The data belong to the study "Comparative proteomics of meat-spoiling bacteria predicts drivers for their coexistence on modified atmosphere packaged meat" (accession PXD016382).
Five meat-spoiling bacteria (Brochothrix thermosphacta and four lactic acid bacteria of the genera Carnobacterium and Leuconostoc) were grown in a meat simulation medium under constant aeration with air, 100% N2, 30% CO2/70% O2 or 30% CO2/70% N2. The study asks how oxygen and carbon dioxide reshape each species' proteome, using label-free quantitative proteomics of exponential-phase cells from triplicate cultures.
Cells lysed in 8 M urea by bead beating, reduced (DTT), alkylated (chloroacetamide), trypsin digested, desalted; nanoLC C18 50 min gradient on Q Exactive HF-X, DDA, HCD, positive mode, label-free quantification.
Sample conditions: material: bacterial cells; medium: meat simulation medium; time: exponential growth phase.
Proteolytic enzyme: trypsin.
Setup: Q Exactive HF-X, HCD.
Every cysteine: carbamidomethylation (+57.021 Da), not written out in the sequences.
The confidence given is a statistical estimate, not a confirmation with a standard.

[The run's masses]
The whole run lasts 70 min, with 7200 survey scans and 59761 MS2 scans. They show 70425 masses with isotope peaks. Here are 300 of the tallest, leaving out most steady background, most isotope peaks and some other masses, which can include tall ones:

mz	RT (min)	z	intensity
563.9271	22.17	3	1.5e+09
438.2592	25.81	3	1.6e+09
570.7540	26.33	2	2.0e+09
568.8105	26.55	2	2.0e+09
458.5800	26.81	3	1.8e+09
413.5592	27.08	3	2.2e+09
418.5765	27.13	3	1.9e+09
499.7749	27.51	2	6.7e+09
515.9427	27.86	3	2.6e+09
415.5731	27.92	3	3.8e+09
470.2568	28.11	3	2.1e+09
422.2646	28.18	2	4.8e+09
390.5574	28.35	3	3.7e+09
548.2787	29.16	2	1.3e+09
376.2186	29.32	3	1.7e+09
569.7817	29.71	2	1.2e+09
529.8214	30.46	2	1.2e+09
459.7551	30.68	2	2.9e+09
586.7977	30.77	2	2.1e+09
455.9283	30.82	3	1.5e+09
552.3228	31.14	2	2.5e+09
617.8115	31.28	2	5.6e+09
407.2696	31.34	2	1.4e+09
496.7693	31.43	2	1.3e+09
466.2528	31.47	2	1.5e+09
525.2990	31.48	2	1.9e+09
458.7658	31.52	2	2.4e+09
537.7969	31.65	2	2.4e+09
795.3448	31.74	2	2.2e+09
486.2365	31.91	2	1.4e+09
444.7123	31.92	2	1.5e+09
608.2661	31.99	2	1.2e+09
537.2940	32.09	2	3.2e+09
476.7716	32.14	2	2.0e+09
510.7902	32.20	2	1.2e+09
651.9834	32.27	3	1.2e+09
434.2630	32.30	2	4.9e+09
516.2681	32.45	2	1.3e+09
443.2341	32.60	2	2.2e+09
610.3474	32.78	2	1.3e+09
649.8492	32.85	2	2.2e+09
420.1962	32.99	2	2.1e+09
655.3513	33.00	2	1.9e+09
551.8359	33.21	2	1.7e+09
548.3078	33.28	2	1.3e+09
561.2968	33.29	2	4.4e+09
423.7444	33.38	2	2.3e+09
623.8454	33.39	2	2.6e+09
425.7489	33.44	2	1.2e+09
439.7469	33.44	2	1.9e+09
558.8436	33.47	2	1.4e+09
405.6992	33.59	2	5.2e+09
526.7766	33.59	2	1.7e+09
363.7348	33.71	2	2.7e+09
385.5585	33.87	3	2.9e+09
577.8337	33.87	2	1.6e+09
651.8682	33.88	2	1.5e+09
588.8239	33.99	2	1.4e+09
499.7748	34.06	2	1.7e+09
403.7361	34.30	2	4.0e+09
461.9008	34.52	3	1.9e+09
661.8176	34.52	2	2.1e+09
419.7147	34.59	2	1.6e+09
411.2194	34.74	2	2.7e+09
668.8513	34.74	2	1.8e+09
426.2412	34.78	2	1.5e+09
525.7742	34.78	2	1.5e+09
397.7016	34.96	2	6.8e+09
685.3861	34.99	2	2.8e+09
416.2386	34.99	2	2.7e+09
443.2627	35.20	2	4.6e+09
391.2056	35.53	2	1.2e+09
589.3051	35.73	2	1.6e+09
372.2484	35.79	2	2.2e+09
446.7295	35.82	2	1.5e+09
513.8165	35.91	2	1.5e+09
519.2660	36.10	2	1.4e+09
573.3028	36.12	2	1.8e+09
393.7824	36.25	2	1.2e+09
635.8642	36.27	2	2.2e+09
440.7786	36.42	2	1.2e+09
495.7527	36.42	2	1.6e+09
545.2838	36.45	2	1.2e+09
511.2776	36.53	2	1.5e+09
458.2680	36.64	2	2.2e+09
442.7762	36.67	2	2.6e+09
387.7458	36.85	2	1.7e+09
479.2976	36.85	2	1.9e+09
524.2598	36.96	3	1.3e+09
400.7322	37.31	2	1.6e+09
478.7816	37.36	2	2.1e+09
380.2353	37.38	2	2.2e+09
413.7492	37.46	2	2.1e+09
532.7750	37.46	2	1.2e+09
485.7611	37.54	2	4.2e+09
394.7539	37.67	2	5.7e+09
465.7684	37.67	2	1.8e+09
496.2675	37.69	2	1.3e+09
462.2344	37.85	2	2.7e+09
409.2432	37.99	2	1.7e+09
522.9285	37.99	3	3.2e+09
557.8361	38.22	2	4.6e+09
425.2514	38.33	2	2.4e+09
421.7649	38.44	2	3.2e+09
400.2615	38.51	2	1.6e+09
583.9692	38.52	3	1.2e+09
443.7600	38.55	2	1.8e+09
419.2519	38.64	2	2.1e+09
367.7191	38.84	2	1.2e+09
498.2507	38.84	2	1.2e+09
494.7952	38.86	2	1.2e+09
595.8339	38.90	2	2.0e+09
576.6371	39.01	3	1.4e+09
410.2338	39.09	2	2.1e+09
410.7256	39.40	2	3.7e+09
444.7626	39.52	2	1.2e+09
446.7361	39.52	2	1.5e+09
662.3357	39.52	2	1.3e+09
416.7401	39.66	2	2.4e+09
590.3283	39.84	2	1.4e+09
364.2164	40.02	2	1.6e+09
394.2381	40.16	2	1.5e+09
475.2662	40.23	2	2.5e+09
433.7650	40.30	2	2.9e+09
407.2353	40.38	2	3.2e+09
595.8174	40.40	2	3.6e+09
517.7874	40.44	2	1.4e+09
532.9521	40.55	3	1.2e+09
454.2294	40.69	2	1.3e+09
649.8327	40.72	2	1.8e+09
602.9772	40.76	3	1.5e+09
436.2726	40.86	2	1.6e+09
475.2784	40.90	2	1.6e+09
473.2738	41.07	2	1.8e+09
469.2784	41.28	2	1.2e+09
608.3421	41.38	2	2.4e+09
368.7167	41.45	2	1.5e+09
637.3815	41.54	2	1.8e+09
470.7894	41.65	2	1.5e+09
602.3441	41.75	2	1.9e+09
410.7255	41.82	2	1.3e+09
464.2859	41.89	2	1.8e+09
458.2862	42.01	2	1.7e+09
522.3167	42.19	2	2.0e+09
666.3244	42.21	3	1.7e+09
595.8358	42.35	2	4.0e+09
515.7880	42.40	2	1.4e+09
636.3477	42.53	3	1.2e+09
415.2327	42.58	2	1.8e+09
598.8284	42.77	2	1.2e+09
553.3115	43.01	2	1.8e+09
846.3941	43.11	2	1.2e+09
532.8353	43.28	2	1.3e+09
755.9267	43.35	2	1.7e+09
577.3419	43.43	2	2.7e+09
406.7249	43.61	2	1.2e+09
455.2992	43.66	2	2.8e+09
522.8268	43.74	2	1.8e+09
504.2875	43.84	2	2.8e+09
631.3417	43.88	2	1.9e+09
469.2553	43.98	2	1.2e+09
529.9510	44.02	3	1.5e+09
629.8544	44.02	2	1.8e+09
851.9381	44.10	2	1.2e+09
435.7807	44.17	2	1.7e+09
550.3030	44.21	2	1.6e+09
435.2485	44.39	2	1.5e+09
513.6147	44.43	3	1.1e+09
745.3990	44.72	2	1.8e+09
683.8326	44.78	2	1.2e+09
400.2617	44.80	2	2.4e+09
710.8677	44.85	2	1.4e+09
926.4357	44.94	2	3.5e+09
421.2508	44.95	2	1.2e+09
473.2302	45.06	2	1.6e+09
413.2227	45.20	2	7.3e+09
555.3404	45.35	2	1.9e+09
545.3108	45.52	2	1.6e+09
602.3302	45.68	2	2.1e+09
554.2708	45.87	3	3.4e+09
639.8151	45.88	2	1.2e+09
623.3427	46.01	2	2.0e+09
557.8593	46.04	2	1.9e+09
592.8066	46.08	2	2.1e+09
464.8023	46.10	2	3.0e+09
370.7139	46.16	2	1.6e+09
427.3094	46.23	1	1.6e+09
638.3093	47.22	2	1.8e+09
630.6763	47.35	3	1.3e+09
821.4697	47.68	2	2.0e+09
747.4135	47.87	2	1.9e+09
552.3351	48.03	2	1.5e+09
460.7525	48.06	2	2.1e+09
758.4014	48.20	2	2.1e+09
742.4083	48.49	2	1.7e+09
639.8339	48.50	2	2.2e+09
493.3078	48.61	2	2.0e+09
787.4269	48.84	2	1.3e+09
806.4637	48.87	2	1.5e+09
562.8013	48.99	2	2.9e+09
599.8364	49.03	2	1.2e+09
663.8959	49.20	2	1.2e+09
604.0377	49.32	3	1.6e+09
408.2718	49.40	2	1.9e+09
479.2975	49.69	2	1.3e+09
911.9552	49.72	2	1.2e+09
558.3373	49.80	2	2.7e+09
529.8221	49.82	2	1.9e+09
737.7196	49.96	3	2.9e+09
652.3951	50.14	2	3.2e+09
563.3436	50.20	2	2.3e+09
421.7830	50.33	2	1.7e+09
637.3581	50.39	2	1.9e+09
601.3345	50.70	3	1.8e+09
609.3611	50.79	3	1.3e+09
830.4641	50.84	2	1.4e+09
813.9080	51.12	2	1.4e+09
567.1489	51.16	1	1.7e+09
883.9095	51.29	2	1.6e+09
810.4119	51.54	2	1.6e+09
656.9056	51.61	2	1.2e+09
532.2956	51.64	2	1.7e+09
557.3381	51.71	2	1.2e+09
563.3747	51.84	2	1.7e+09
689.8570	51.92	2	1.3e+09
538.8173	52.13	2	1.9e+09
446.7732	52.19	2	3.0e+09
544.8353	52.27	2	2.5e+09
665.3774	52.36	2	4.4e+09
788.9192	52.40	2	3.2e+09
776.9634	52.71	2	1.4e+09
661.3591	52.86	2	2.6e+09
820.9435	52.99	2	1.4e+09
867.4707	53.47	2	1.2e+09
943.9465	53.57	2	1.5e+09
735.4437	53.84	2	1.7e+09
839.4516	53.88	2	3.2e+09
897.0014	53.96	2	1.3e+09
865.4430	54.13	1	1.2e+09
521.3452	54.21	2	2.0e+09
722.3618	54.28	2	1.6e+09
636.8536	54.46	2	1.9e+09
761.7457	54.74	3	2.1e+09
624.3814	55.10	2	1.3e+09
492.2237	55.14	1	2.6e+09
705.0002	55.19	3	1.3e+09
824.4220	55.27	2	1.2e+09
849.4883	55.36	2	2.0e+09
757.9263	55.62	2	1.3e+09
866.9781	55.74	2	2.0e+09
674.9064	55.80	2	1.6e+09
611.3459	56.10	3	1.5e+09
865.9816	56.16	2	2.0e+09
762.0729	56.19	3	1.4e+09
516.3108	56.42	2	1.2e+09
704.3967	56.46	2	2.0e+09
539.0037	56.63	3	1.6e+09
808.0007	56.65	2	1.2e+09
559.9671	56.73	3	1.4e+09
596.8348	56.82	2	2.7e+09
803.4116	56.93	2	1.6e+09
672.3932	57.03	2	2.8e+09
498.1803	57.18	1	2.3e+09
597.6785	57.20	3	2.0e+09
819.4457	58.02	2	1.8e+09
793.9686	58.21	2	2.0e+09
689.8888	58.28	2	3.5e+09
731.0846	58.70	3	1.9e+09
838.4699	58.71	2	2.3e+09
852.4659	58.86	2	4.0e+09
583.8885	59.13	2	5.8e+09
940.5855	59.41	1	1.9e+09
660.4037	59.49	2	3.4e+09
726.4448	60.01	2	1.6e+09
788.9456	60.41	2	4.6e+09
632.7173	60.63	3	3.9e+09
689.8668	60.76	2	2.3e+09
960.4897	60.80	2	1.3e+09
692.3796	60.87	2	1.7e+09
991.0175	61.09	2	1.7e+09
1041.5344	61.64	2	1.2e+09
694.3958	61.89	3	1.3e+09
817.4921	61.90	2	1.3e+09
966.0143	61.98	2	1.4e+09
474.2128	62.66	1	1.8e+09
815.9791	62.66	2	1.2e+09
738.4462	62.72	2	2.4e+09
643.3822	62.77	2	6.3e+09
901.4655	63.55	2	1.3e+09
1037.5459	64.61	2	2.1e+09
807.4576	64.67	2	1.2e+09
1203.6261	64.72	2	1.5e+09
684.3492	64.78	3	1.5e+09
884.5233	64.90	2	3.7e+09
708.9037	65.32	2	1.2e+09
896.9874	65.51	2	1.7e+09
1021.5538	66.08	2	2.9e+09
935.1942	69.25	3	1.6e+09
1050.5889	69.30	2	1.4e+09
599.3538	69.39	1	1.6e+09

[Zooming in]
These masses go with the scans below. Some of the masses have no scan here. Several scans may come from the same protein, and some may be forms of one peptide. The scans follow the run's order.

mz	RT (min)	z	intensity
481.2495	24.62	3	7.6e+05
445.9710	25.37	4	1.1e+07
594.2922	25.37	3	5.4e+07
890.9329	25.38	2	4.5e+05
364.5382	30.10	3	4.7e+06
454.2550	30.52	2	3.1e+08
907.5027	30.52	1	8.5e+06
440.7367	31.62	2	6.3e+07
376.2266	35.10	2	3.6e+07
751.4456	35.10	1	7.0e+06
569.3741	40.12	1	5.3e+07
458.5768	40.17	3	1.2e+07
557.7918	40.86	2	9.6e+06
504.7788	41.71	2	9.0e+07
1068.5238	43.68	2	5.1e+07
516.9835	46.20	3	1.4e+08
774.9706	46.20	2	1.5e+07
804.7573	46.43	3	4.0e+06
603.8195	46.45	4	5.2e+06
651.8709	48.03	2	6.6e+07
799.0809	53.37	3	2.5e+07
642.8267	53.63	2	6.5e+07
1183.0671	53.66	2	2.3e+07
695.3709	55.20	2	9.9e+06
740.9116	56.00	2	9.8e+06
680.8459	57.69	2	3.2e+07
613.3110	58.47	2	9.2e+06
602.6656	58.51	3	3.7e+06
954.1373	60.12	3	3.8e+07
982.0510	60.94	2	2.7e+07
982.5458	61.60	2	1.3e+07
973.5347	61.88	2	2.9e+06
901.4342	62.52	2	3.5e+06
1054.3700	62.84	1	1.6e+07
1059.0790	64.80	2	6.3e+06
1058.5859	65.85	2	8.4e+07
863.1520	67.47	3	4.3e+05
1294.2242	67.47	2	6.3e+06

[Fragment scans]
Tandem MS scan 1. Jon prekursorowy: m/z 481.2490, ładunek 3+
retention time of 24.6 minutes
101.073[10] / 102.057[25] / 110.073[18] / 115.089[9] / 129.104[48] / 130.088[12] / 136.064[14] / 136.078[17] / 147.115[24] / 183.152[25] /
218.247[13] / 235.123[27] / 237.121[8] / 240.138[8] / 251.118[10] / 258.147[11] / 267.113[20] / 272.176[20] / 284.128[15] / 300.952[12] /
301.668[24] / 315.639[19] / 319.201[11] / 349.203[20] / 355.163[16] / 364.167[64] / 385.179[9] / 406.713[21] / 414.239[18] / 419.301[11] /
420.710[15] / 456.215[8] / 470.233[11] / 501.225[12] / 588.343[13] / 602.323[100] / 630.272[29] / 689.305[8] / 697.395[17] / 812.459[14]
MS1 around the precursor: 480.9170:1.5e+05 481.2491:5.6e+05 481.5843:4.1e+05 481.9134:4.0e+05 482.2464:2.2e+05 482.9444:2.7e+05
Call: PHEHEPLPADTAK - 99%
Peak identities: 147.115 y1, 319.201 y3, 602.323 y6, 301.668 y6^2, 812.459 y8, 235.123 b2, 364.167 b3, 501.225 b4, 251.118 b4^2, 630.272 b5, 315.639 b5^2, 420.710 b7^2, 129.104 y1-H2O, 130.088 y1-NH3, 697.395 y7-H2O, 349.203 y7-H2O^2, 355.163 b6-H2O^2, 267.113 internal-HE, 284.128 internal-PAD, 385.179 internal-PADT, 456.215 internal-PADTA, 102.057 immonium E, 110.073 immonium H

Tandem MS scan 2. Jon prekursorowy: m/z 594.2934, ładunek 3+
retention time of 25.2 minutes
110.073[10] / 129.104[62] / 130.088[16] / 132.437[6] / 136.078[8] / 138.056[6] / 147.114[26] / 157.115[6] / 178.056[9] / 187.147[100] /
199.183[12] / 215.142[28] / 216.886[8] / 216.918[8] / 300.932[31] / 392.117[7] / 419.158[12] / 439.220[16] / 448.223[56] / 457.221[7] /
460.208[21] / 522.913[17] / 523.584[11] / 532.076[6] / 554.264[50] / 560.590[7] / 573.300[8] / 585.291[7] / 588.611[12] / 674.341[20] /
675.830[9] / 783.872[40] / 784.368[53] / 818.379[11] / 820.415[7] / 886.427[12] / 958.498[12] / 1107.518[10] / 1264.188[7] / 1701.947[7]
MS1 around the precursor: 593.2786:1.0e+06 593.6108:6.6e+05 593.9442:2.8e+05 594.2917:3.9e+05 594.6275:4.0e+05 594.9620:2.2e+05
Call: TLSEKDPDNRADYEK - 90%
Peak identities: 147.114 y1, 439.220 y3, 448.223 y7^2, 1107.518 y9, 554.264 y9^2, 675.830 y11^2, 783.872 y13^2, 522.913 y13^3, 215.142 b2, 674.341 b6, 886.427 b8, 129.104 y1-H2O, 130.088 y1-NH3, 187.147 a2, 588.611 p-NH3^3, 457.221 internal-DNRA, 460.208 internal-SEKD, 136.078 immonium Y, 784.368 y13^2 13C

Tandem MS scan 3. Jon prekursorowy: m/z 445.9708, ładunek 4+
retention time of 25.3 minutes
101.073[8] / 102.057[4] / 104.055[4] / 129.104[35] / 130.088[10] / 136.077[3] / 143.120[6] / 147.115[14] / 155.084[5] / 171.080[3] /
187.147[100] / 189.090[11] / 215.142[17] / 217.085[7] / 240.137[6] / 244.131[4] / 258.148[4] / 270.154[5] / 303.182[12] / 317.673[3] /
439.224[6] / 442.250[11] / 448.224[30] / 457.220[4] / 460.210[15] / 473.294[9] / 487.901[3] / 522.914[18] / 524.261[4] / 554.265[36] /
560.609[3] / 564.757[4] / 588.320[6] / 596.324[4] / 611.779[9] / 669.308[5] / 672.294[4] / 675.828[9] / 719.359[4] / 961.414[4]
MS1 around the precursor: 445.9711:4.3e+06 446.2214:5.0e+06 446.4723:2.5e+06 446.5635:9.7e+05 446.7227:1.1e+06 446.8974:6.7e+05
Same neutral mass as scan 2, in a different charge state and at about the same time. Shared peaks include scan 2's b2, y1, y3, y7^2, y9^2, y11^2 and y13^3.
Call: TLSEKDPDNRADYEK - 99%
Peak identities: 147.115 y1, 439.224 y3, 448.224 y7^2, 554.265 y9^2, 611.779 y10^2, 675.828 y11^2, 522.914 y13^3, 560.609 y14^3, 215.142 b2, 129.104 y1-H2O, 130.088 y1-NH3, 258.148 y2-H2O, 187.147 a2, 189.090 internal-SE-CO, 217.085 internal-SE, 244.131 internal-KD, 457.220 internal-DNRA, 460.210 internal-SEKD, 669.308 internal-PDNRAD, 102.057 immonium E, 136.077 immonium Y

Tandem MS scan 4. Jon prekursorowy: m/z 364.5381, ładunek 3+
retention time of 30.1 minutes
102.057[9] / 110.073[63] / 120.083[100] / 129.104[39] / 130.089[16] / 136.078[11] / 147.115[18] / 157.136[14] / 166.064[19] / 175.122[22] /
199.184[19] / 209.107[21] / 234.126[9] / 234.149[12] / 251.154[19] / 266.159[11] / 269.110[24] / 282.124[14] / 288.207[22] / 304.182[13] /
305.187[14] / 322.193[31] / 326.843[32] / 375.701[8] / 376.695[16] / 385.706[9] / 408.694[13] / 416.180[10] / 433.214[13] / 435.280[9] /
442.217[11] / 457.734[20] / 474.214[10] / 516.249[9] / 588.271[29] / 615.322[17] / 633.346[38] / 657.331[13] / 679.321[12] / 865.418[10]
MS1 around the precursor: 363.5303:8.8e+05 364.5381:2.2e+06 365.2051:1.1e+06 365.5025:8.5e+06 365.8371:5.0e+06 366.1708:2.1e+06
Call: HAIHS[-18.0106]FNKR - 85%
Peak identities: 175.122 y1, 209.107 b2, 322.193 b3, 304.182 b3-H2O, 657.331 b6-H2O, 251.154 internal-IH, 110.073 immonium H, 120.083 immonium F

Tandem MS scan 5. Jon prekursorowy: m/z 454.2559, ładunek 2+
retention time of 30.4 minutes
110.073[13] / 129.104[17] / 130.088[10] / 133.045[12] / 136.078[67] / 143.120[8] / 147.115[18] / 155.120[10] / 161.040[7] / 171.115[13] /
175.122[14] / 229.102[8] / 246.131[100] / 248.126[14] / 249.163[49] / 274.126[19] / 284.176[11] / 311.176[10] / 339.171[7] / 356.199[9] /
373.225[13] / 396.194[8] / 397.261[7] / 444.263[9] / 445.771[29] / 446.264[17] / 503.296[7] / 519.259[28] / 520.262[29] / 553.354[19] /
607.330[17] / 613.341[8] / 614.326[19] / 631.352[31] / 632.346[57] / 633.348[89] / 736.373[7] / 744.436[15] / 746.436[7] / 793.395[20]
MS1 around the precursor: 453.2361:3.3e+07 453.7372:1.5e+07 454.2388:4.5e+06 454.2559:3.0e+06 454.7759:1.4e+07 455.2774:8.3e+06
Call: YIQNIEK - 85%; else YLQNLEK - 15%
I/L variants: identical fragment masses.
Peak identities for the leading candidate: 147.115 y1, 503.296 y4, 631.352 y5, 744.436 y6, 519.259 b4, 632.346 b5, 129.104 y1-H2O, 130.088 y1-NH3, 613.341 y5-H2O, 614.326 b5-H2O, 249.163 a2, 356.199 internal-IQN, 136.078 immonium Y

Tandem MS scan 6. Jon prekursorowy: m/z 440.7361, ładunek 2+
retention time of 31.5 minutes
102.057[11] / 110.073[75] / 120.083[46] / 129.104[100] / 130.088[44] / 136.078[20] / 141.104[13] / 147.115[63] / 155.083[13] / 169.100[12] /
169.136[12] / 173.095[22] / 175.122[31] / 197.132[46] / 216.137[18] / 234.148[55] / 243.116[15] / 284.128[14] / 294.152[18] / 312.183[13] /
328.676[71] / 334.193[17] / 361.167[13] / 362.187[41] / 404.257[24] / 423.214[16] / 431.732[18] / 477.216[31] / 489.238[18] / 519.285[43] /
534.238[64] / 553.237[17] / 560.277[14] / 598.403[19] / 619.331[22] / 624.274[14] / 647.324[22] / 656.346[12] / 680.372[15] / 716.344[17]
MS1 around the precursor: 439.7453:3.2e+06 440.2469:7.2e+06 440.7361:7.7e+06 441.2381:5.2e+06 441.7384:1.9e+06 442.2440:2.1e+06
Call: [-17.0265]-QIHDGLSK - 99%
Peak identities: 147.115 y1, 234.148 y2, 404.257 y4, 519.285 y5, 656.346 y6, 328.676 y6^2, 362.187 b3, 477.216 b4, 534.238 b5, 647.324 b6, 129.104 y1-H2O, 130.088 y1-NH3, 216.137 y2-H2O, 716.344 b7-H2O, 197.132 a2, 334.193 a3, 619.331 a6, 431.732 p-H2O^2, 110.073 immonium H

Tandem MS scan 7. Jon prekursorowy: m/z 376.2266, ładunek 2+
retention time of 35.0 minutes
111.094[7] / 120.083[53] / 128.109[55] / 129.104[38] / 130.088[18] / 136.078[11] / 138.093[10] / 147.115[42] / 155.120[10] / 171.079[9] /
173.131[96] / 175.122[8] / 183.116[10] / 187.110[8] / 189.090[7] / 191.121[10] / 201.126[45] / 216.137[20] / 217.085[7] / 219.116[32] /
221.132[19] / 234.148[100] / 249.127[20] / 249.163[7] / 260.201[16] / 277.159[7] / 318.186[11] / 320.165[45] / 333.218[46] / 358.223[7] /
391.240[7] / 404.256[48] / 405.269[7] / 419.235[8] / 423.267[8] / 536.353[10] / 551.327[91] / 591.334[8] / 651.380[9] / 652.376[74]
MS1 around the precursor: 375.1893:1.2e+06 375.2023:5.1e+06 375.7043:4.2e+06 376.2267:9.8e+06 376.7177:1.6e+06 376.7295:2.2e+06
Call: VTFAVSK - 99%
Peak identities: 147.115 y1, 234.148 y2, 333.218 y3, 404.256 y4, 551.327 y5, 652.376 y6, 201.126 b2, 419.235 b4, 129.104 y1-H2O, 130.088 y1-NH3, 216.137 y2-H2O, 183.116 b2-H2O, 173.131 a2, 391.240 a4, 187.110 internal-VS, 191.121 internal-FA-CO, 219.116 internal-FA, 221.132 internal-TF-CO, 249.127 internal-TF, 318.186 internal-FAV, 320.165 internal-TFA, 120.083 immonium F

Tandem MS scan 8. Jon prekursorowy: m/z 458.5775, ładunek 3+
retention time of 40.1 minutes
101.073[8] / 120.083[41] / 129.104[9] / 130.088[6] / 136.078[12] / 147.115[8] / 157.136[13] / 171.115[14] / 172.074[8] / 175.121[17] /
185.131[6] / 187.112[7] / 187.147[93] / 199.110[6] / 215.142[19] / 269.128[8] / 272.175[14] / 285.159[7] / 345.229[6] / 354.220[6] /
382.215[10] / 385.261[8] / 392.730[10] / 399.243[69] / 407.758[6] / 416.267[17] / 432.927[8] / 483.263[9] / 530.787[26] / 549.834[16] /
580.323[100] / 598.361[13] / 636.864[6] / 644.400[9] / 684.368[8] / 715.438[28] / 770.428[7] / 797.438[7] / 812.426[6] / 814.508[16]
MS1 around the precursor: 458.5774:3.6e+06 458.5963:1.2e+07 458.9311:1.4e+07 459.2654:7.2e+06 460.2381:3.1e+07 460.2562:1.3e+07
Call: LADVYQQFHPR - 99%
Peak identities: 175.121 y1, 272.175 y2, 684.368 y5, 812.426 y6, 185.131 b2, 157.136 a2, 101.073 immonium Q, 120.083 immonium F, 136.078 immonium Y

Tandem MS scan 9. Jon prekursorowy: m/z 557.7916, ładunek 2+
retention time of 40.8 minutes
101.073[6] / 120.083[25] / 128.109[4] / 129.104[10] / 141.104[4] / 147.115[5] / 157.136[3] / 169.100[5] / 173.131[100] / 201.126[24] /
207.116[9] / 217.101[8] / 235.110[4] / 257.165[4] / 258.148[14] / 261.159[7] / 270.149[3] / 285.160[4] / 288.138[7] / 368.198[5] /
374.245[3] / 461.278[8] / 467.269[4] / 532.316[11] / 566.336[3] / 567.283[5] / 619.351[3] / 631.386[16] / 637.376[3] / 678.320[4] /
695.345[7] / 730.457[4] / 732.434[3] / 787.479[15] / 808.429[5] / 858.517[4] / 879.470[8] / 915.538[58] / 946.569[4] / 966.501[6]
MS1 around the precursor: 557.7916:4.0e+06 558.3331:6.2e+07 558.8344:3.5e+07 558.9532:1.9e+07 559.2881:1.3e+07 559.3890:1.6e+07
Call: QKYQEQYK - 50%
Peak identities: 147.115 y1, 567.283 y4, 695.345 y5, 257.165 b2, 678.320 y5-NH3, 101.073 a1

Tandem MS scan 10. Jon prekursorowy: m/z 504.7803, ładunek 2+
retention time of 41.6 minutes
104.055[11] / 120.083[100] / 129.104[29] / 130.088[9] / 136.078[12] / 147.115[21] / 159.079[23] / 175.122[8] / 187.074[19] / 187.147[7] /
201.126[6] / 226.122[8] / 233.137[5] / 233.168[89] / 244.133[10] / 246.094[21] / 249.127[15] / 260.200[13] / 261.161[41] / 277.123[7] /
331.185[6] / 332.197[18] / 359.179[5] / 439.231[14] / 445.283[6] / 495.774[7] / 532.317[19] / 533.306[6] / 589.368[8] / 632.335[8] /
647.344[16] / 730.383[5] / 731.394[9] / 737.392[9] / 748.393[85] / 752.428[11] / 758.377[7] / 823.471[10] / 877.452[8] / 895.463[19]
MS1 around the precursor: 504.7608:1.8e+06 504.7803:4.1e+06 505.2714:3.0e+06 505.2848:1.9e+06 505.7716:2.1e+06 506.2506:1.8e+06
Call: LFTDSLANK - 99%
Peak identities: 147.115 y1, 332.197 y3, 445.283 y4, 532.317 y5, 647.344 y6, 895.463 y8, 261.161 b2, 748.393 b7, 129.104 y1-H2O, 130.088 y1-NH3, 244.133 y2-NH3, 877.452 y8-H2O, 439.231 y8-H2O^2, 730.383 b7-H2O, 233.168 a2, 495.774 p-H2O^2, 201.126 internal-SL, 249.127 internal-FT, 120.083 immonium F

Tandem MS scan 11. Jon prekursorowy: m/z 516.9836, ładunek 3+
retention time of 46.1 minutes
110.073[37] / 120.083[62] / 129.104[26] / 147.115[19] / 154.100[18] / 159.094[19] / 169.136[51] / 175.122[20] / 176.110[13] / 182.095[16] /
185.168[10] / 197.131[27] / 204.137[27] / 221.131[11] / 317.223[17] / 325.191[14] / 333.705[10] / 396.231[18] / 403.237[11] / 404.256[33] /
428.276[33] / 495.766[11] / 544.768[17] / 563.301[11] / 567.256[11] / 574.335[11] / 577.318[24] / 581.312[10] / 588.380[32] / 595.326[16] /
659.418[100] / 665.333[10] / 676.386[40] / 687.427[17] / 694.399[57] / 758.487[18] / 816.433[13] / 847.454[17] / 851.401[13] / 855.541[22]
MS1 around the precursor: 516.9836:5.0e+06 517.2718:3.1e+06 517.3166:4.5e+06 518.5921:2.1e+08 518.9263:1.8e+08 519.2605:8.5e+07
Call: IAAHTTVPVAALSLGK - 99%
Peak identities: 147.115 y1, 204.137 y2, 317.223 y3, 404.256 y4, 588.380 y6, 659.418 y7, 758.487 y8, 855.541 y9, 428.276 y9^2, 595.326 b6, 694.399 b7, 396.231 b8^2, 129.104 y1-H2O, 577.318 b6-H2O, 676.386 b7-H2O, 169.136 internal-VP-CO, 197.131 internal-VP, 110.073 immonium H

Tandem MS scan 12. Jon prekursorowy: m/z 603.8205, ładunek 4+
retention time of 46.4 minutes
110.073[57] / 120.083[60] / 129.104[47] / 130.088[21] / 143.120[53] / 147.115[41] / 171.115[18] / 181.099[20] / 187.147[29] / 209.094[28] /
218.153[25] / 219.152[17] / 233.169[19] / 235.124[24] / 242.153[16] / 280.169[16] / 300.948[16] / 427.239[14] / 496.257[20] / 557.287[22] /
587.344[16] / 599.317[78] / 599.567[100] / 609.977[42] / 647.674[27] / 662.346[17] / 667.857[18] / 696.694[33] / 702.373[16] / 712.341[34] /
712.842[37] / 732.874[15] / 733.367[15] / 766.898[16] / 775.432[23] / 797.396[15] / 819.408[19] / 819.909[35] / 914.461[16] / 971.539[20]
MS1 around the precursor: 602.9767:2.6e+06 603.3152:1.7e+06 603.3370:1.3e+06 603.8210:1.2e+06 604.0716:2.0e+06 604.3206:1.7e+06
Call: QPVFITGHEIQSYHLEDTVAK - 99%
Peak identities: 147.115 y1, 218.153 y2, 662.346 y6, 775.432 y7, 702.373 y12^2, 766.898 y13^2, 557.287 y14^3, 914.461 y16^2, 609.977 y16^3, 647.674 y17^3, 696.694 y18^3, 129.104 y1-H2O, 130.088 y1-NH3, 209.094 b2-NH3, 496.257 b9-H2O^2, 599.317 p-H2O^4, 599.567 p-NH3^4, 143.120 internal-VA-CO, 171.115 internal-VA, 242.153 internal-IQ, 110.073 immonium H, 120.083 immonium F

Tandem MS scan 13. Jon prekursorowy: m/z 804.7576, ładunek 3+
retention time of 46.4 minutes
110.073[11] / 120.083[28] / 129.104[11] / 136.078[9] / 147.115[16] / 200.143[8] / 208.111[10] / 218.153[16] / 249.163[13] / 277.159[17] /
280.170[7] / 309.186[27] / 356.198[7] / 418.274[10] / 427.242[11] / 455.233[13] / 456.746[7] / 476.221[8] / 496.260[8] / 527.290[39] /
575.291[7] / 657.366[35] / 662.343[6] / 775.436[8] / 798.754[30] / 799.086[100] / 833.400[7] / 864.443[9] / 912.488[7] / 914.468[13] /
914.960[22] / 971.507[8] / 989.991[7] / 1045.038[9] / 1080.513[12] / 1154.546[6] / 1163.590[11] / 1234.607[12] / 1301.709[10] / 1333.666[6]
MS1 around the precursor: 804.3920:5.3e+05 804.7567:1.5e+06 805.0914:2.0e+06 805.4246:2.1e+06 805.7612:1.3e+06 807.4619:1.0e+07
The same neutral mass as scan 12, in a different charge state and at about the same time. Shared peaks include scan 12's y1, y2, y6, y7 and y16^2.
Call: QPVFITGHEIQSYHLEDTVAK - 90%
Peak identities: 147.115 y1, 218.153 y2, 418.274 y4, 662.343 y6, 775.436 y7, 912.488 y8, 456.746 y8^2, 914.468 y16^2, 129.104 y1-H2O, 200.143 y2-H2O, 208.111 b2-H2O, 455.233 b4-NH3, 496.260 b9-H2O^2, 798.754 p-H2O^3, 799.086 p-NH3^3, 110.073 immonium H, 120.083 immonium F, 136.078 immonium Y

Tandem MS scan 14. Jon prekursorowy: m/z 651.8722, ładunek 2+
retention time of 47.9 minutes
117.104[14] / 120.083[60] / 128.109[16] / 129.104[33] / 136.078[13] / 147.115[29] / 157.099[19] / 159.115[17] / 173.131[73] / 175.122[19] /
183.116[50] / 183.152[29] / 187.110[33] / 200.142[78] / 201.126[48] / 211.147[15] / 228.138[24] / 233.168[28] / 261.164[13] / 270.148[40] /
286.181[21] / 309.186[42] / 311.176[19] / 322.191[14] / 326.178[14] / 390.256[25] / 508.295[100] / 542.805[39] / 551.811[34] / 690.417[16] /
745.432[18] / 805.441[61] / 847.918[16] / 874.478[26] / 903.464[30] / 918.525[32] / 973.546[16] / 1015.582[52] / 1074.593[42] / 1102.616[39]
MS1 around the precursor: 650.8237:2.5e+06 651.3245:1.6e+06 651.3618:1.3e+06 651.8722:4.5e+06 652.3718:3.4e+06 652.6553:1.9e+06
Call: VTSPIDSTLLEK - 99%
Peak identities: 147.115 y1, 690.417 y6, 805.441 y7, 918.525 y8, 1015.582 y9, 508.295 y9^2, 1102.616 y10, 551.811 y10^2, 201.126 b2, 129.104 y1-H2O, 542.805 y10-H2O^2, 183.116 b2-H2O, 270.148 b3-H2O, 173.131 a2, 183.152 internal-PI-CO, 211.147 internal-PI, 326.178 internal-PID

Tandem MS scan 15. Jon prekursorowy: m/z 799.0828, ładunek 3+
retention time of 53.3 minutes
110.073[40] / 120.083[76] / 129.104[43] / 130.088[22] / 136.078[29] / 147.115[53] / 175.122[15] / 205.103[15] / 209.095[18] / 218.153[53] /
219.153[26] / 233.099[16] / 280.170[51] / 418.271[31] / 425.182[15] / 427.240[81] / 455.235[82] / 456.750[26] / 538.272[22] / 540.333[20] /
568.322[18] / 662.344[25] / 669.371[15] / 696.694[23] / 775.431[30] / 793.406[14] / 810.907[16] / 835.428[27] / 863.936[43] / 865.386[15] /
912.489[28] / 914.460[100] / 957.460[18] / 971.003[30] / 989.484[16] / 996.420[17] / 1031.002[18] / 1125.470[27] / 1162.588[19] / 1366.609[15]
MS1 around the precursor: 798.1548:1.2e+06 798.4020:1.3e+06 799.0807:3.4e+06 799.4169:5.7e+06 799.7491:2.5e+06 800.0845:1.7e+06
Compared with scan 13, the neutral mass is about 17.02 Da lighter. Shared peaks include that scan's y1, y2, y4, y6, y7, y8, y8^2 and y16^2.
Call: [-17.0265]-QPVFITGHEIQSYHLEDTVAK - 99%
Peak identities: 147.115 y1, 218.153 y2, 418.271 y4, 662.344 y6, 775.431 y7, 912.489 y8, 456.750 y8^2, 1162.588 y10, 835.428 y14^2, 863.936 y15^2, 914.460 y16^2, 971.003 y17^2, 696.694 y18^3, 209.095 b2, 455.235 b4, 568.322 b5, 669.371 b6, 810.907 b14^2, 989.484 b17^2, 129.104 y1-H2O, 130.088 y1-NH3, 1031.002 b18-H2O^2, 280.170 a3, 427.240 a4, 793.406 p-NH3^3, 425.182 internal-TGHE, 110.073 immonium H, 120.083 immonium F, 136.078 immonium Y

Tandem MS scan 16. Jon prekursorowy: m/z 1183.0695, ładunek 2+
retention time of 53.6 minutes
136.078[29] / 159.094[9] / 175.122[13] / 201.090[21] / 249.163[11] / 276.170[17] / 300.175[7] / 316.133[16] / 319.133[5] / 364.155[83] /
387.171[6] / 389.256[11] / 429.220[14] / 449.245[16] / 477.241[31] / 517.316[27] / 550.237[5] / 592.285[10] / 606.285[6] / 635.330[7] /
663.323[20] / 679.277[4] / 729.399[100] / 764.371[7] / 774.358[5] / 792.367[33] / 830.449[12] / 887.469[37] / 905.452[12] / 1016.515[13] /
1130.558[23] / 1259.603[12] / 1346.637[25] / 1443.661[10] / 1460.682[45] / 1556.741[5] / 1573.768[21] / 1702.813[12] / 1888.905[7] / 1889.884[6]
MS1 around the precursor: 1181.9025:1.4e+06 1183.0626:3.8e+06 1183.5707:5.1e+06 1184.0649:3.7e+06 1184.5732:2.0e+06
Call: AEYIWEINSENEGTPDQLTR - 99%
Peak identities: 175.122 y1, 276.170 y2, 389.256 y3, 517.316 y4, 729.399 y6, 830.449 y7, 887.469 y8, 1016.515 y9, 1130.558 y10, 1259.603 y11, 1346.637 y12, 1460.682 y13, 1573.768 y14, 1702.813 y15, 1888.905 y16, 201.090 b2, 364.155 b3, 477.241 b4, 663.323 b5, 792.367 b6, 905.452 b7, 1443.661 y13-NH3, 1556.741 y14-NH3, 774.358 b6-H2O, 449.245 a4, 635.330 a5, 764.371 a6, 300.175 internal-IW, 316.133 internal-WE, 429.220 internal-IWE, 592.285 internal-EYIW, 136.078 immonium Y, 159.094 immonium W

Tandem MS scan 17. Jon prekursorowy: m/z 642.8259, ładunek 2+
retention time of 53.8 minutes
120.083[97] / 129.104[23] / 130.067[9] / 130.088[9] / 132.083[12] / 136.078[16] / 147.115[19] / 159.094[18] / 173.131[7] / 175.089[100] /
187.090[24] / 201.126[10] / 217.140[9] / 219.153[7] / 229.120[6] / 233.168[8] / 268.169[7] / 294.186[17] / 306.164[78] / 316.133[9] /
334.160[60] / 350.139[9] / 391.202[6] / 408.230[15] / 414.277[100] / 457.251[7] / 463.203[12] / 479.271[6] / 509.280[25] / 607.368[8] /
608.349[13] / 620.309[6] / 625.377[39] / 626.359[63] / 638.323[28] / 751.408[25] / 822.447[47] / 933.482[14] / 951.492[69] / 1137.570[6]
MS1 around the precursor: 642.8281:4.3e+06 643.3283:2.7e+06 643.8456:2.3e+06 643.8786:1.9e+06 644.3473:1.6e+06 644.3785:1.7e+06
Call: FWEAIETNFK - 99%
Peak identities: 147.115 y1, 294.186 y2, 408.230 y3, 509.280 y4, 638.323 y5, 751.408 y6, 822.447 y7, 951.492 y8, 1137.570 y9, 334.160 b2, 463.203 b3, 129.104 y1-H2O, 130.088 y1-NH3, 391.202 y3-NH3, 620.309 y5-H2O, 933.482 y8-H2O, 306.164 a2, 316.133 internal-WE, 120.083 immonium F, 159.094 immonium W

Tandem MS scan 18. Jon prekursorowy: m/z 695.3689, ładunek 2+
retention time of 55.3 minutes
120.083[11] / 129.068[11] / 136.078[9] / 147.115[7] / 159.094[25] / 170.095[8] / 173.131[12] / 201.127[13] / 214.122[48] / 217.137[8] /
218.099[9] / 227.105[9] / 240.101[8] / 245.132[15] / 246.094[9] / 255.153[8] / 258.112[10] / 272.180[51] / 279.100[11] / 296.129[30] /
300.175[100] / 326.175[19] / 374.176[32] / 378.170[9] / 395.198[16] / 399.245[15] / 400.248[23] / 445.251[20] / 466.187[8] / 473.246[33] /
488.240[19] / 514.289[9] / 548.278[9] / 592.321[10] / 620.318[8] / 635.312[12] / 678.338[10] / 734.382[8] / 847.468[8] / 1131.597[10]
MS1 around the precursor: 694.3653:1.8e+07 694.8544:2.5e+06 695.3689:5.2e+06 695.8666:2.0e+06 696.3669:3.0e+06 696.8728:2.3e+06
Call: unassigned

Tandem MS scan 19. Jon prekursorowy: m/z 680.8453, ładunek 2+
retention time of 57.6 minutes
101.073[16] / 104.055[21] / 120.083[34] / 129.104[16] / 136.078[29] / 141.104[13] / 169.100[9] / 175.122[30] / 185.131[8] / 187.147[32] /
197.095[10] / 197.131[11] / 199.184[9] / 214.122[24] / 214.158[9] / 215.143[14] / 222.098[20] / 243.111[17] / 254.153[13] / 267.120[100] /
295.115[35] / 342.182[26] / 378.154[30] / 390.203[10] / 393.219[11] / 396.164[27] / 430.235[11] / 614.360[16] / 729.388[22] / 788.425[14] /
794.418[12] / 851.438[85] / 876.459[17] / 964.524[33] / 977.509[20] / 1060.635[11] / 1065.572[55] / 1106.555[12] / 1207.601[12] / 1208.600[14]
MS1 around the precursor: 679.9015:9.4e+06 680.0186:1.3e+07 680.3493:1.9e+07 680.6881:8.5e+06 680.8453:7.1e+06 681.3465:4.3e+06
Call: MYTIGDYLLDR via the M+1 peak - 99%
Peak identities: 175.122 y1, 794.418 y6, 851.438 y7, 964.524 y8, 1065.572 y9, 295.115 b2, 396.164 b3, 378.154 b3-H2O, 267.120 a2, 187.147 internal-TI-CO, 197.131 internal-TI-H2O, 215.143 internal-TI, 104.055 immonium M, 136.078 immonium Y

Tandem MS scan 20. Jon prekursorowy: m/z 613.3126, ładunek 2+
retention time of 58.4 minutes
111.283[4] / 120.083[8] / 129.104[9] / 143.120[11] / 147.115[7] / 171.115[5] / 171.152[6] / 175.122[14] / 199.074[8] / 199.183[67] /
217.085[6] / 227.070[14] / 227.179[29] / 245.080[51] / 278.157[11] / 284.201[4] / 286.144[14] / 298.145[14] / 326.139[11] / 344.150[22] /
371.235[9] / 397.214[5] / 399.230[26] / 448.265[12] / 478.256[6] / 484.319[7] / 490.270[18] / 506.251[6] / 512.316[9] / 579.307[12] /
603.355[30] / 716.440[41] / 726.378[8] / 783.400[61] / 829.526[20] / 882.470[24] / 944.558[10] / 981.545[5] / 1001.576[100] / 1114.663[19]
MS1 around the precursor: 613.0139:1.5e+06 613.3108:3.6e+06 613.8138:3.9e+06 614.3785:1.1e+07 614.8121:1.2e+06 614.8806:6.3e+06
Call: EDVVGFMGLMK - 99%
Peak identities: 147.115 y1, 278.157 y2, 448.265 y4, 579.307 y5, 726.378 y6, 783.400 y7, 882.470 y8, 981.545 y9, 245.080 b2, 344.150 b3, 129.104 y1-H2O, 227.070 b2-H2O, 326.139 b3-H2O, 217.085 a2, 120.083 immonium F

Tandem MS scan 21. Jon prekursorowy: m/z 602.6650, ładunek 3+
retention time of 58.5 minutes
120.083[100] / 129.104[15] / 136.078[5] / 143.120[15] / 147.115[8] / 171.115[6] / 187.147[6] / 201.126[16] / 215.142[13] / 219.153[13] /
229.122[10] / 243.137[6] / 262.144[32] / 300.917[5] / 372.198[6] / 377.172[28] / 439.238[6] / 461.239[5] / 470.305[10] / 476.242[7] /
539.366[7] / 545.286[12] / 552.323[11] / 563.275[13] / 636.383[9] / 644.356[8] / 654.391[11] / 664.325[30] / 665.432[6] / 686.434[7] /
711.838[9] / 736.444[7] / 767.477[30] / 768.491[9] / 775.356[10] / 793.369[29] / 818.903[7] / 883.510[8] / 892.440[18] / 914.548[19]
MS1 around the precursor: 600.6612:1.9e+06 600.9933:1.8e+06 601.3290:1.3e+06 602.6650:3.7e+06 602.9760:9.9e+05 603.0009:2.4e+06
Call: DLKLPSLFVETSVN[+0.9840]DK - 99%
Peak identities: 147.115 y1, 262.144 y2, 377.172 y3, 476.242 y4, 563.275 y5, 664.325 y6, 793.369 y7, 892.440 y8, 229.122 b2, 470.305 b4, 654.391 b6, 767.477 b7, 914.548 b8, 129.104 y1-H2O, 775.356 y7-H2O, 636.383 b6-H2O, 201.126 a2, 120.083 immonium F

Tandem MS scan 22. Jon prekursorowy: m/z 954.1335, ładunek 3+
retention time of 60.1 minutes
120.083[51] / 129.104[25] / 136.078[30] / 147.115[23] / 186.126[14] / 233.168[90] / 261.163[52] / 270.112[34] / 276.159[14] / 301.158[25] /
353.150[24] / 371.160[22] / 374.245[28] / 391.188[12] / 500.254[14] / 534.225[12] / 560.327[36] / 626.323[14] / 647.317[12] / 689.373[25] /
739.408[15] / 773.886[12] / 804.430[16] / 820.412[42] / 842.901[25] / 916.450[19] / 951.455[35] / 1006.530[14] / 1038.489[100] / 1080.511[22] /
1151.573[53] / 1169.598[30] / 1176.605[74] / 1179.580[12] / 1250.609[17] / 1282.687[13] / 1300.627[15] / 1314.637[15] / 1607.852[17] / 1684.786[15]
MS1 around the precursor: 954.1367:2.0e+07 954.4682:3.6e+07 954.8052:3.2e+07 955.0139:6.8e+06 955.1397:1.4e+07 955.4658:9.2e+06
Call: LFTDSLANKGEPGDTYLSMMEWNIK - 90%
Peak identities: 147.115 y1, 374.245 y3, 560.327 y4, 689.373 y5, 820.412 y6, 951.455 y7, 1038.489 y8, 1151.573 y9, 1314.637 y10, 1684.786 y14, 842.901 y14^2, 1300.627 y23^2, 261.163 b2, 1176.605 b11, 773.886 b15^2, 129.104 y1-H2O, 233.168 a2, 270.112 internal-PGD, 371.160 internal-PGDT, 534.225 internal-PGDTY, 647.317 internal-PGDTYL, 120.083 immonium F, 136.078 immonium Y
Likely co-fragmented peptide: GKDPLDIYFNQLLDEK, 2+, precursor 954.51. Ions: 186.126 b2, 276.159 y2, 391.188 y3, 626.323 b6, 739.408 b7, 1006.530 y8, 1169.598 y9, 1282.687 y10, 1607.852 y13

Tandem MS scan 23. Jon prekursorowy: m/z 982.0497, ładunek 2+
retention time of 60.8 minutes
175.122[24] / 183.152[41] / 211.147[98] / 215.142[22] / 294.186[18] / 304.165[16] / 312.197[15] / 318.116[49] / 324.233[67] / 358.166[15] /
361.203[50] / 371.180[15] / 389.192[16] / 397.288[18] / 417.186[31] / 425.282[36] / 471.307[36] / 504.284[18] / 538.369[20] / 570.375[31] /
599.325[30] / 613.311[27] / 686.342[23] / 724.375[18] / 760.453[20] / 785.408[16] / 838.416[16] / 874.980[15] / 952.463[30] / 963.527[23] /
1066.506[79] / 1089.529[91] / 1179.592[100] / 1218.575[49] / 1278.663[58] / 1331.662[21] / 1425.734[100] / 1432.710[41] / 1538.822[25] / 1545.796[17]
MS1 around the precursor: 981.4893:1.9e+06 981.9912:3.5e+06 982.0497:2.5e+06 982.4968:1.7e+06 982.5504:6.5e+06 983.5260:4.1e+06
Call: LTPLIFVINNNGYTVER - 99%
Peak identities: 175.122 y1, 304.165 y2, 504.284 y4, 724.375 y6, 838.416 y7, 952.463 y8, 1066.506 y9, 1179.592 y10, 1278.663 y11, 1425.734 y12, 1538.822 y13, 874.980 y15^2, 215.142 b2, 312.197 b3, 425.282 b4, 538.369 b5, 294.186 b3-H2O, 397.288 a4, 183.152 internal-PL-CO, 211.147 internal-PL, 324.233 internal-PLI, 471.307 internal-PLIF, 570.375 internal-PLIFV

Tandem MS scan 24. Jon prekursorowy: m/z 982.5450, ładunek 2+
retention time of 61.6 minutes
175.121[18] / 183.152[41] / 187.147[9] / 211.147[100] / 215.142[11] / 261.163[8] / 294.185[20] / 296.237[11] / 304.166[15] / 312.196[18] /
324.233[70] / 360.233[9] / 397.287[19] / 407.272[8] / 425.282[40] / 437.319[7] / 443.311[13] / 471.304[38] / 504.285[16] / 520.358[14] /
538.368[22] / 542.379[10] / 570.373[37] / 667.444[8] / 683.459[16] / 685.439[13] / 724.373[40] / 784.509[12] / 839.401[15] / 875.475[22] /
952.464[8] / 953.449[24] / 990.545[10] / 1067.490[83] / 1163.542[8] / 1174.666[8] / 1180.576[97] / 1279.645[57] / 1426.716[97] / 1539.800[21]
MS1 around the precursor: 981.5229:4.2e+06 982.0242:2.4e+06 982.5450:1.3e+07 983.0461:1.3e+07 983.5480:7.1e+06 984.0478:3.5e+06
Relative to scan 23, this peptide measures about 0.99 Da heavier. Shared peaks include that scan's b2, b3, b4, b5, y1, y2, y4 and y6. Shifted by that mass: that scan's y7 to 839.401, y8 to 953.449, y9 to 1067.490, y10 to 1180.576, y11 to 1279.645.
Call: LTPLIFVINNN[+0.9840]GYTVER - 99%
Peak identities: 175.121 y1, 304.166 y2, 504.285 y4, 724.373 y6, 839.401 y7, 953.449 y8, 1067.490 y9, 1180.576 y10, 1279.645 y11, 1426.716 y12, 1539.800 y13, 875.475 y15^2, 215.142 b2, 312.196 b3, 425.282 b4, 538.368 b5, 685.439 b6, 784.509 b7, 1163.542 y10-NH3, 294.185 b3-H2O, 407.272 b4-H2O, 520.358 b5-H2O, 187.147 a2, 397.287 a4, 183.152 internal-PL-CO, 211.147 internal-PL, 261.163 internal-IF, 324.233 internal-PLI, 360.233 internal-IFV, 471.304 internal-PLIF, 570.373 internal-PLIFV, 683.459 internal-PLIFVI

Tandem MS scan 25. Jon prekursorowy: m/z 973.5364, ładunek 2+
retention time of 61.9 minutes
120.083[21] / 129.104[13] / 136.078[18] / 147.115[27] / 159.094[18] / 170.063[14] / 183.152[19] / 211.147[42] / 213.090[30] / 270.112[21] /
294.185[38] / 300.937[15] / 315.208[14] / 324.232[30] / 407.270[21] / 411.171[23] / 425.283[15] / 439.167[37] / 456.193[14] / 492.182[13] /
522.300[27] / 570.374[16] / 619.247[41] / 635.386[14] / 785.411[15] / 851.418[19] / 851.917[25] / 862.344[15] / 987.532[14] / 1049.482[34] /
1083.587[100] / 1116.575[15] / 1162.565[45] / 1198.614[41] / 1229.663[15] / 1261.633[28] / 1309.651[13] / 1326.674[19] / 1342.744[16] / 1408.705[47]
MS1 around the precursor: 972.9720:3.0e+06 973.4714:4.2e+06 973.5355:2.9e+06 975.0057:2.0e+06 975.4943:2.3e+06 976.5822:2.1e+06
Call: LTPLIFVINNN[-17.0265]GYTVER - 10%; else LTPLIFVIN[-17.0265]NNGYTVER - 10%; else LTPLIFVINN[-17.0265]NGYTVER - 10%
Too few site-determining ions to place the modification firmly.
Peak identities for the leading candidate: 1049.482 y9, 1162.565 y10, 1261.633 y11, 1408.705 y12, 425.283 b4, 294.185 b3-H2O, 407.270 b4-H2O, 324.232 internal-PLI, 570.374 internal-PLIFV, 120.083 immonium F, 136.078 immonium Y

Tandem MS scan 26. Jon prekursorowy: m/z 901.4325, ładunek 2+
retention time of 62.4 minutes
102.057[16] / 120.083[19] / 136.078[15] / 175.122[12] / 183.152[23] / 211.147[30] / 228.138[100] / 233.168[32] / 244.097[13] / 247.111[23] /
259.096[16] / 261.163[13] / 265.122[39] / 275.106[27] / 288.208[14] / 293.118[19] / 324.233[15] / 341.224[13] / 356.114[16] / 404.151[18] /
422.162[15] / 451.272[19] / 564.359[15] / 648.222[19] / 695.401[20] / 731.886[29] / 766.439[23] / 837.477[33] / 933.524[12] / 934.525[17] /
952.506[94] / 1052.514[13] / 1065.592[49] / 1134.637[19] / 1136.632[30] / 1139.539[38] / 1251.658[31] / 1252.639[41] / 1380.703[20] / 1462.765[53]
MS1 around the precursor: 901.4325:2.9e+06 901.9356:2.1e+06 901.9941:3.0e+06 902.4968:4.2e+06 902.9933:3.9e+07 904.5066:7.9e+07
Call: EYEEDAIDAAMLYLR - 99%
Peak identities: 175.122 y1, 288.208 y2, 451.272 y3, 564.359 y4, 695.401 y5, 766.439 y6, 837.477 y7, 952.506 y8, 1065.592 y9, 1136.632 y10, 1251.658 y11, 1380.703 y12, 293.118 b2, 422.162 b3, 275.106 b2-H2O, 404.151 b3-H2O, 648.222 b5-H2O, 102.057 a1, 265.122 a2, 259.096 internal-EE, 136.078 immonium Y
Likely co-fragmented peptide: LNIPIISSAMDTVTEAK, 2+, precursor 901.99. Ions: 228.138 b2, 341.224 b3, 1052.514 y10, 1139.539 y11, 1462.765 y14

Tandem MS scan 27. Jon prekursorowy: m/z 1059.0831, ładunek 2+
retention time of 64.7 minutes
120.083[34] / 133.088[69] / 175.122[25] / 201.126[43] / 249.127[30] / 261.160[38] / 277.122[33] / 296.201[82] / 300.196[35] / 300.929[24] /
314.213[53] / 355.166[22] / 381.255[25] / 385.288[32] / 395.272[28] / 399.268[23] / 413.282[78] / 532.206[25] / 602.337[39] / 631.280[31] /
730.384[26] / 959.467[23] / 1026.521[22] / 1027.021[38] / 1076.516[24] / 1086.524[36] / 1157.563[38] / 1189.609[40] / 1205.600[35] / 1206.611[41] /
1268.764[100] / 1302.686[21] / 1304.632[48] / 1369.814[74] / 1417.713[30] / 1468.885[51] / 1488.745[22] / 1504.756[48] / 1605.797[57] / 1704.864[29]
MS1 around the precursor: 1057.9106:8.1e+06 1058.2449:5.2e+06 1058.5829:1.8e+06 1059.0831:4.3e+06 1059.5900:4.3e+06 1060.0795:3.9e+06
Call: LSIVVTN[+0.9840]SILEDMVNQVGGK - 98%
Peak identities: 261.160 y3, 602.337 y6, 1076.516 y10, 1189.609 y11, 1302.686 y12, 1504.756 y14, 1605.797 y15, 1704.864 y16, 201.126 b2, 314.213 b3, 413.282 b4, 296.201 b3-H2O, 395.272 b4-H2O, 385.288 a4, 300.196 internal-SIV, 399.268 internal-SIVV

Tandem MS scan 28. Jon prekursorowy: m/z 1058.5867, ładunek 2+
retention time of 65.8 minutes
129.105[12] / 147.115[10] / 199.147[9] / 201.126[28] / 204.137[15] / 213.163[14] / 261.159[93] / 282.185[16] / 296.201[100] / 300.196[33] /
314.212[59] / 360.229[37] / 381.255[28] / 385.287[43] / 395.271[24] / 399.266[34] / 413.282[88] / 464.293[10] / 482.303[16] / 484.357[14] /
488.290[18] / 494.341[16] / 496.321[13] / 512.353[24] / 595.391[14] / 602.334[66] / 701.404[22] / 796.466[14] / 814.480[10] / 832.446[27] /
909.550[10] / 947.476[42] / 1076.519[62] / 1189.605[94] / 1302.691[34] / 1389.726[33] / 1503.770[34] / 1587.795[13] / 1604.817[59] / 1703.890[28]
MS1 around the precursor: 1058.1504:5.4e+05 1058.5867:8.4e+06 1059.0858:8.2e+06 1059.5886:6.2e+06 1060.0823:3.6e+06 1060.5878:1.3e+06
Compared with scan 27, the neutral mass is about 0.99 Da lighter. Recurring here: that scan's b2, b3, b4, y3, y6, y10, y11 and y12. Moved by the same mass: that scan's y14 to 1503.770, y15 to 1604.817, y16 to 1703.890.
Call: LSIVVTNSILEDMVNQVGGK - 99%
Peak identities: 147.115 y1, 204.137 y2, 261.159 y3, 360.229 y4, 488.290 y5, 602.334 y6, 701.404 y7, 832.446 y8, 947.476 y9, 1076.519 y10, 1189.605 y11, 1302.691 y12, 1389.726 y13, 1503.770 y14, 1604.817 y15, 1703.890 y16, 201.126 b2, 314.212 b3, 413.282 b4, 512.353 b5, 814.480 b8, 129.105 y1-H2O, 1587.795 y15-NH3, 296.201 b3-H2O, 395.271 b4-H2O, 494.341 b5-H2O, 595.391 b6-H2O, 796.466 b8-H2O, 909.550 b9-H2O, 385.287 a4, 484.357 a5, 199.147 internal-VV, 213.163 internal-IV, 282.185 internal-SIV-H2O, 300.196 internal-SIV, 399.266 internal-SIVV

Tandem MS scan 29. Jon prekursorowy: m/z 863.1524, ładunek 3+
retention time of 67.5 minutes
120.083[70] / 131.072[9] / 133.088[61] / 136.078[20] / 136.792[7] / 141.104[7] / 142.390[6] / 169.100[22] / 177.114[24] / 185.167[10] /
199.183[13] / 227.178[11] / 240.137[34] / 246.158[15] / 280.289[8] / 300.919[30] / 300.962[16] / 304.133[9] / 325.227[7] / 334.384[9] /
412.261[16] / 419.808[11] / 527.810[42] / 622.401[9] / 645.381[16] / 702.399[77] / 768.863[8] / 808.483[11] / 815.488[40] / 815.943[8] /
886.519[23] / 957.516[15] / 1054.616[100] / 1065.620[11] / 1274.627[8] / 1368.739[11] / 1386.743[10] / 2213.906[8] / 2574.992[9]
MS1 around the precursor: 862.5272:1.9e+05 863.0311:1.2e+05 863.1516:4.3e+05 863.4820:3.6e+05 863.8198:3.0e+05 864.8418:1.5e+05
Call: LIGQPLWGSIGYTFPAALGSQLAAR - 99%
Peak identities: 246.158 y2, 645.381 y6, 702.399 y7, 815.488 y8, 886.519 y9, 1054.616 y11, 527.810 y11^2, 227.178 b2, 412.261 b4, 622.401 b6, 808.483 b7, 1065.620 b10, 1368.739 b13-H2O, 199.183 a2, 141.104 internal-PA-CO, 169.100 internal-PA, 240.137 internal-PAA, 120.083 immonium F, 136.078 immonium Y

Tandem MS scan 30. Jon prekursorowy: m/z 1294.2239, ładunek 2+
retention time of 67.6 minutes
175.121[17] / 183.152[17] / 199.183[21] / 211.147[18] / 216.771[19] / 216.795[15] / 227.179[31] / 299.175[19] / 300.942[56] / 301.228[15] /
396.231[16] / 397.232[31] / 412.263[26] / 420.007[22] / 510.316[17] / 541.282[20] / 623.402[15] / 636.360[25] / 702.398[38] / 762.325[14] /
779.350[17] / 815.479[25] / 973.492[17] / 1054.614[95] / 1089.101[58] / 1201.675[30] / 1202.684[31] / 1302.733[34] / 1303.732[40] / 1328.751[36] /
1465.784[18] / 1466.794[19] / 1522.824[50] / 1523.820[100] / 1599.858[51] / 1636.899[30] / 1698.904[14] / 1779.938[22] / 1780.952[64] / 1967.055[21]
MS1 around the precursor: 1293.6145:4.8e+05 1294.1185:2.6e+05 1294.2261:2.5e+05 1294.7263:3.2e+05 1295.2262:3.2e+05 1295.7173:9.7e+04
Same neutral mass as scan 29, in a different charge state and at about the same time. The peaks in common include that scan's b2, b4, y7, y8 and y11.
Call: LIGQPLWGSIGYTFPAALGSQLAAR - 90%
Peak identities: 175.121 y1, 702.398 y7, 815.479 y8, 1054.614 y11, 1201.675 y12, 1302.733 y13, 1465.784 y14, 1522.824 y15, 1779.938 y18, 227.179 b2, 412.263 b4, 199.183 a2, 299.175 internal-IGQ, 396.231 internal-IGQP, 541.282 internal-PLWGS, 1202.684 y12 13C, 1303.732 y13 13C, 1466.794 y14 13C

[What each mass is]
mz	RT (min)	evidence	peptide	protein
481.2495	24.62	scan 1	PHEHEPLPADTAK	Metal ABC transporter substrate-binding protein (A0A1D2LM45)
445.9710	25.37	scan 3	TLSEKDPDNRADYEK	Metal ABC transporter substrate-binding protein (A0A1D2LM45)
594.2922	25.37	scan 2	TLSEKDPDNRADYEK	Metal ABC transporter substrate-binding protein (A0A1D2LM45)
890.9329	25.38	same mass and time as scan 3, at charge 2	TLSEKDPDNRADYEK	Metal ABC transporter substrate-binding protein (A0A1D2LM45)
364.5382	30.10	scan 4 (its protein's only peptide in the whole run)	HAIHS[-18.0106]FNKR	Magnesium transporter CorA (A0A1D2LAU8) (rests on one peptide)
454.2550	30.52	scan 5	YIQNIEK	Metal ABC transporter substrate-binding protein (A0A1D2LM45)
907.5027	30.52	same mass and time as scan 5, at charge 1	YIQNIEK	Metal ABC transporter substrate-binding protein (A0A1D2LM45)
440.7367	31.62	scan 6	[-17.0265]-QIHDGLSK	Metal ABC transporter substrate-binding protein (A0A1D2LM45)
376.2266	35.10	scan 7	VTFAVSK	Metal ABC transporter substrate-binding protein (A0A1D2LM45)
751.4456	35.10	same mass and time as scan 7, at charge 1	VTFAVSK	Metal ABC transporter substrate-binding protein (A0A1D2LM45)
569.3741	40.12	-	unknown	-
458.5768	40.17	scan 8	LADVYQQFHPR	ripX
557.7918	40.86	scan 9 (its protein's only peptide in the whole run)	QKYQEQYK (only a guess)	Sigma-70 family RNA polymerase sigma factor (A0A291KCZ0), if the peptide is right (rests on one peptide)
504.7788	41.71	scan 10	LFTDSLANK	Metal ABC transporter substrate-binding protein (A0A1D2LM45)
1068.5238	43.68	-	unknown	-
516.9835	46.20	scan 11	IAAHTTVPVAALSLGK	Alpha-keto-acid decarboxylase (A0A1D2L4T6)
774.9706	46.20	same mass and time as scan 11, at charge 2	IAAHTTVPVAALSLGK	Alpha-keto-acid decarboxylase (A0A1D2L4T6)
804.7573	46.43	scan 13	QPVFITGHEIQSYHLEDTVAK	Alpha-keto-acid decarboxylase (A0A1D2L4T6)
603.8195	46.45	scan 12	QPVFITGHEIQSYHLEDTVAK	Alpha-keto-acid decarboxylase (A0A1D2L4T6)
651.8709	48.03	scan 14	VTSPIDSTLLEK	Alpha-keto-acid decarboxylase (A0A1D2L4T6)
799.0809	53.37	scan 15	[-17.0265]-QPVFITGHEIQSYHLEDTVAK	Alpha-keto-acid decarboxylase (A0A1D2L4T6)
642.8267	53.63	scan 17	FWEAIETNFK	Alpha-keto-acid decarboxylase (A0A1D2L4T6)
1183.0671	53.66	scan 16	AEYIWEINSENEGTPDQLTR	Metal ABC transporter substrate-binding protein (A0A1D2LM45)
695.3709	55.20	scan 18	unknown	-
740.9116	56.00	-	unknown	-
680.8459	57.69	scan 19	MYTIGDYLLDR via the M+1 peak	Alpha-keto-acid decarboxylase (A0A1D2L4T6)
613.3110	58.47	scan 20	EDVVGFMGLMK	ripX
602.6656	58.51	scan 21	DLKLPSLFVETSVN[+0.9840]DK	Metal ABC transporter substrate-binding protein (A0A1D2LM45)
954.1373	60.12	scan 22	LFTDSLANKGEPGDTYLSMMEWNIK	Metal ABC transporter substrate-binding protein (A0A1D2LM45)
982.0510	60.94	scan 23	LTPLIFVINNNGYTVER	Alpha-keto-acid decarboxylase (A0A1D2L4T6)
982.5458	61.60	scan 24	LTPLIFVINNN[+0.9840]GYTVER	Alpha-keto-acid decarboxylase (A0A1D2L4T6)
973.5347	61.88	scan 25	LTPLIFVINNN[-17.0265]GYTVER (only a guess)	Alpha-keto-acid decarboxylase (A0A1D2L4T6), if the peptide is right
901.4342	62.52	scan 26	EYEEDAIDAAMLYLR	recX
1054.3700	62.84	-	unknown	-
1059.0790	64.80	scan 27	LSIVVTN[+0.9840]SILEDMVNQVGGK	Metal ABC transporter substrate-binding protein (A0A1D2LM45)
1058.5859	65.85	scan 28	LSIVVTNSILEDMVNQVGGK	Metal ABC transporter substrate-binding protein (A0A1D2LM45)
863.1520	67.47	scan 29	LIGQPLWGSIGYTFPAALGSQLAAR	Alpha-keto-acid decarboxylase (A0A1D2L4T6)
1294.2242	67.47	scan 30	LIGQPLWGSIGYTFPAALGSQLAAR	Alpha-keto-acid decarboxylase (A0A1D2L4T6)

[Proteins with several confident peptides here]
- Scans 1, 2, 3, 5, 6, 7, 10, 16, 21, 22, 27 and 28: 10 peptides of Metal ABC transporter substrate-binding protein (BTBSAS_40079, A0A1D2LM45). These scans cover residues 40-59, 73-85, 122-128, 158-179, 227-246, 253-268 and 286-318 of its 318 residues.
- Scans 8 and 20: 2 peptides of Tyrosine recombinase XerD (ripX, A0A2X0PWZ1). These scans cover residues 54-64 and 288-298 of its 299 residues.
- Scans 11, 12, 13, 14, 15, 17, 19, 23, 24, 29 and 30: 7 peptides of Alpha-keto-acid decarboxylase (CNY62_05050, A0A1D2L4T6). These scans cover residues 1-11, 184-195, 205-241, 359-368, 395-419 and 447-463 of its 548 residues. Scan 25 may belong here too.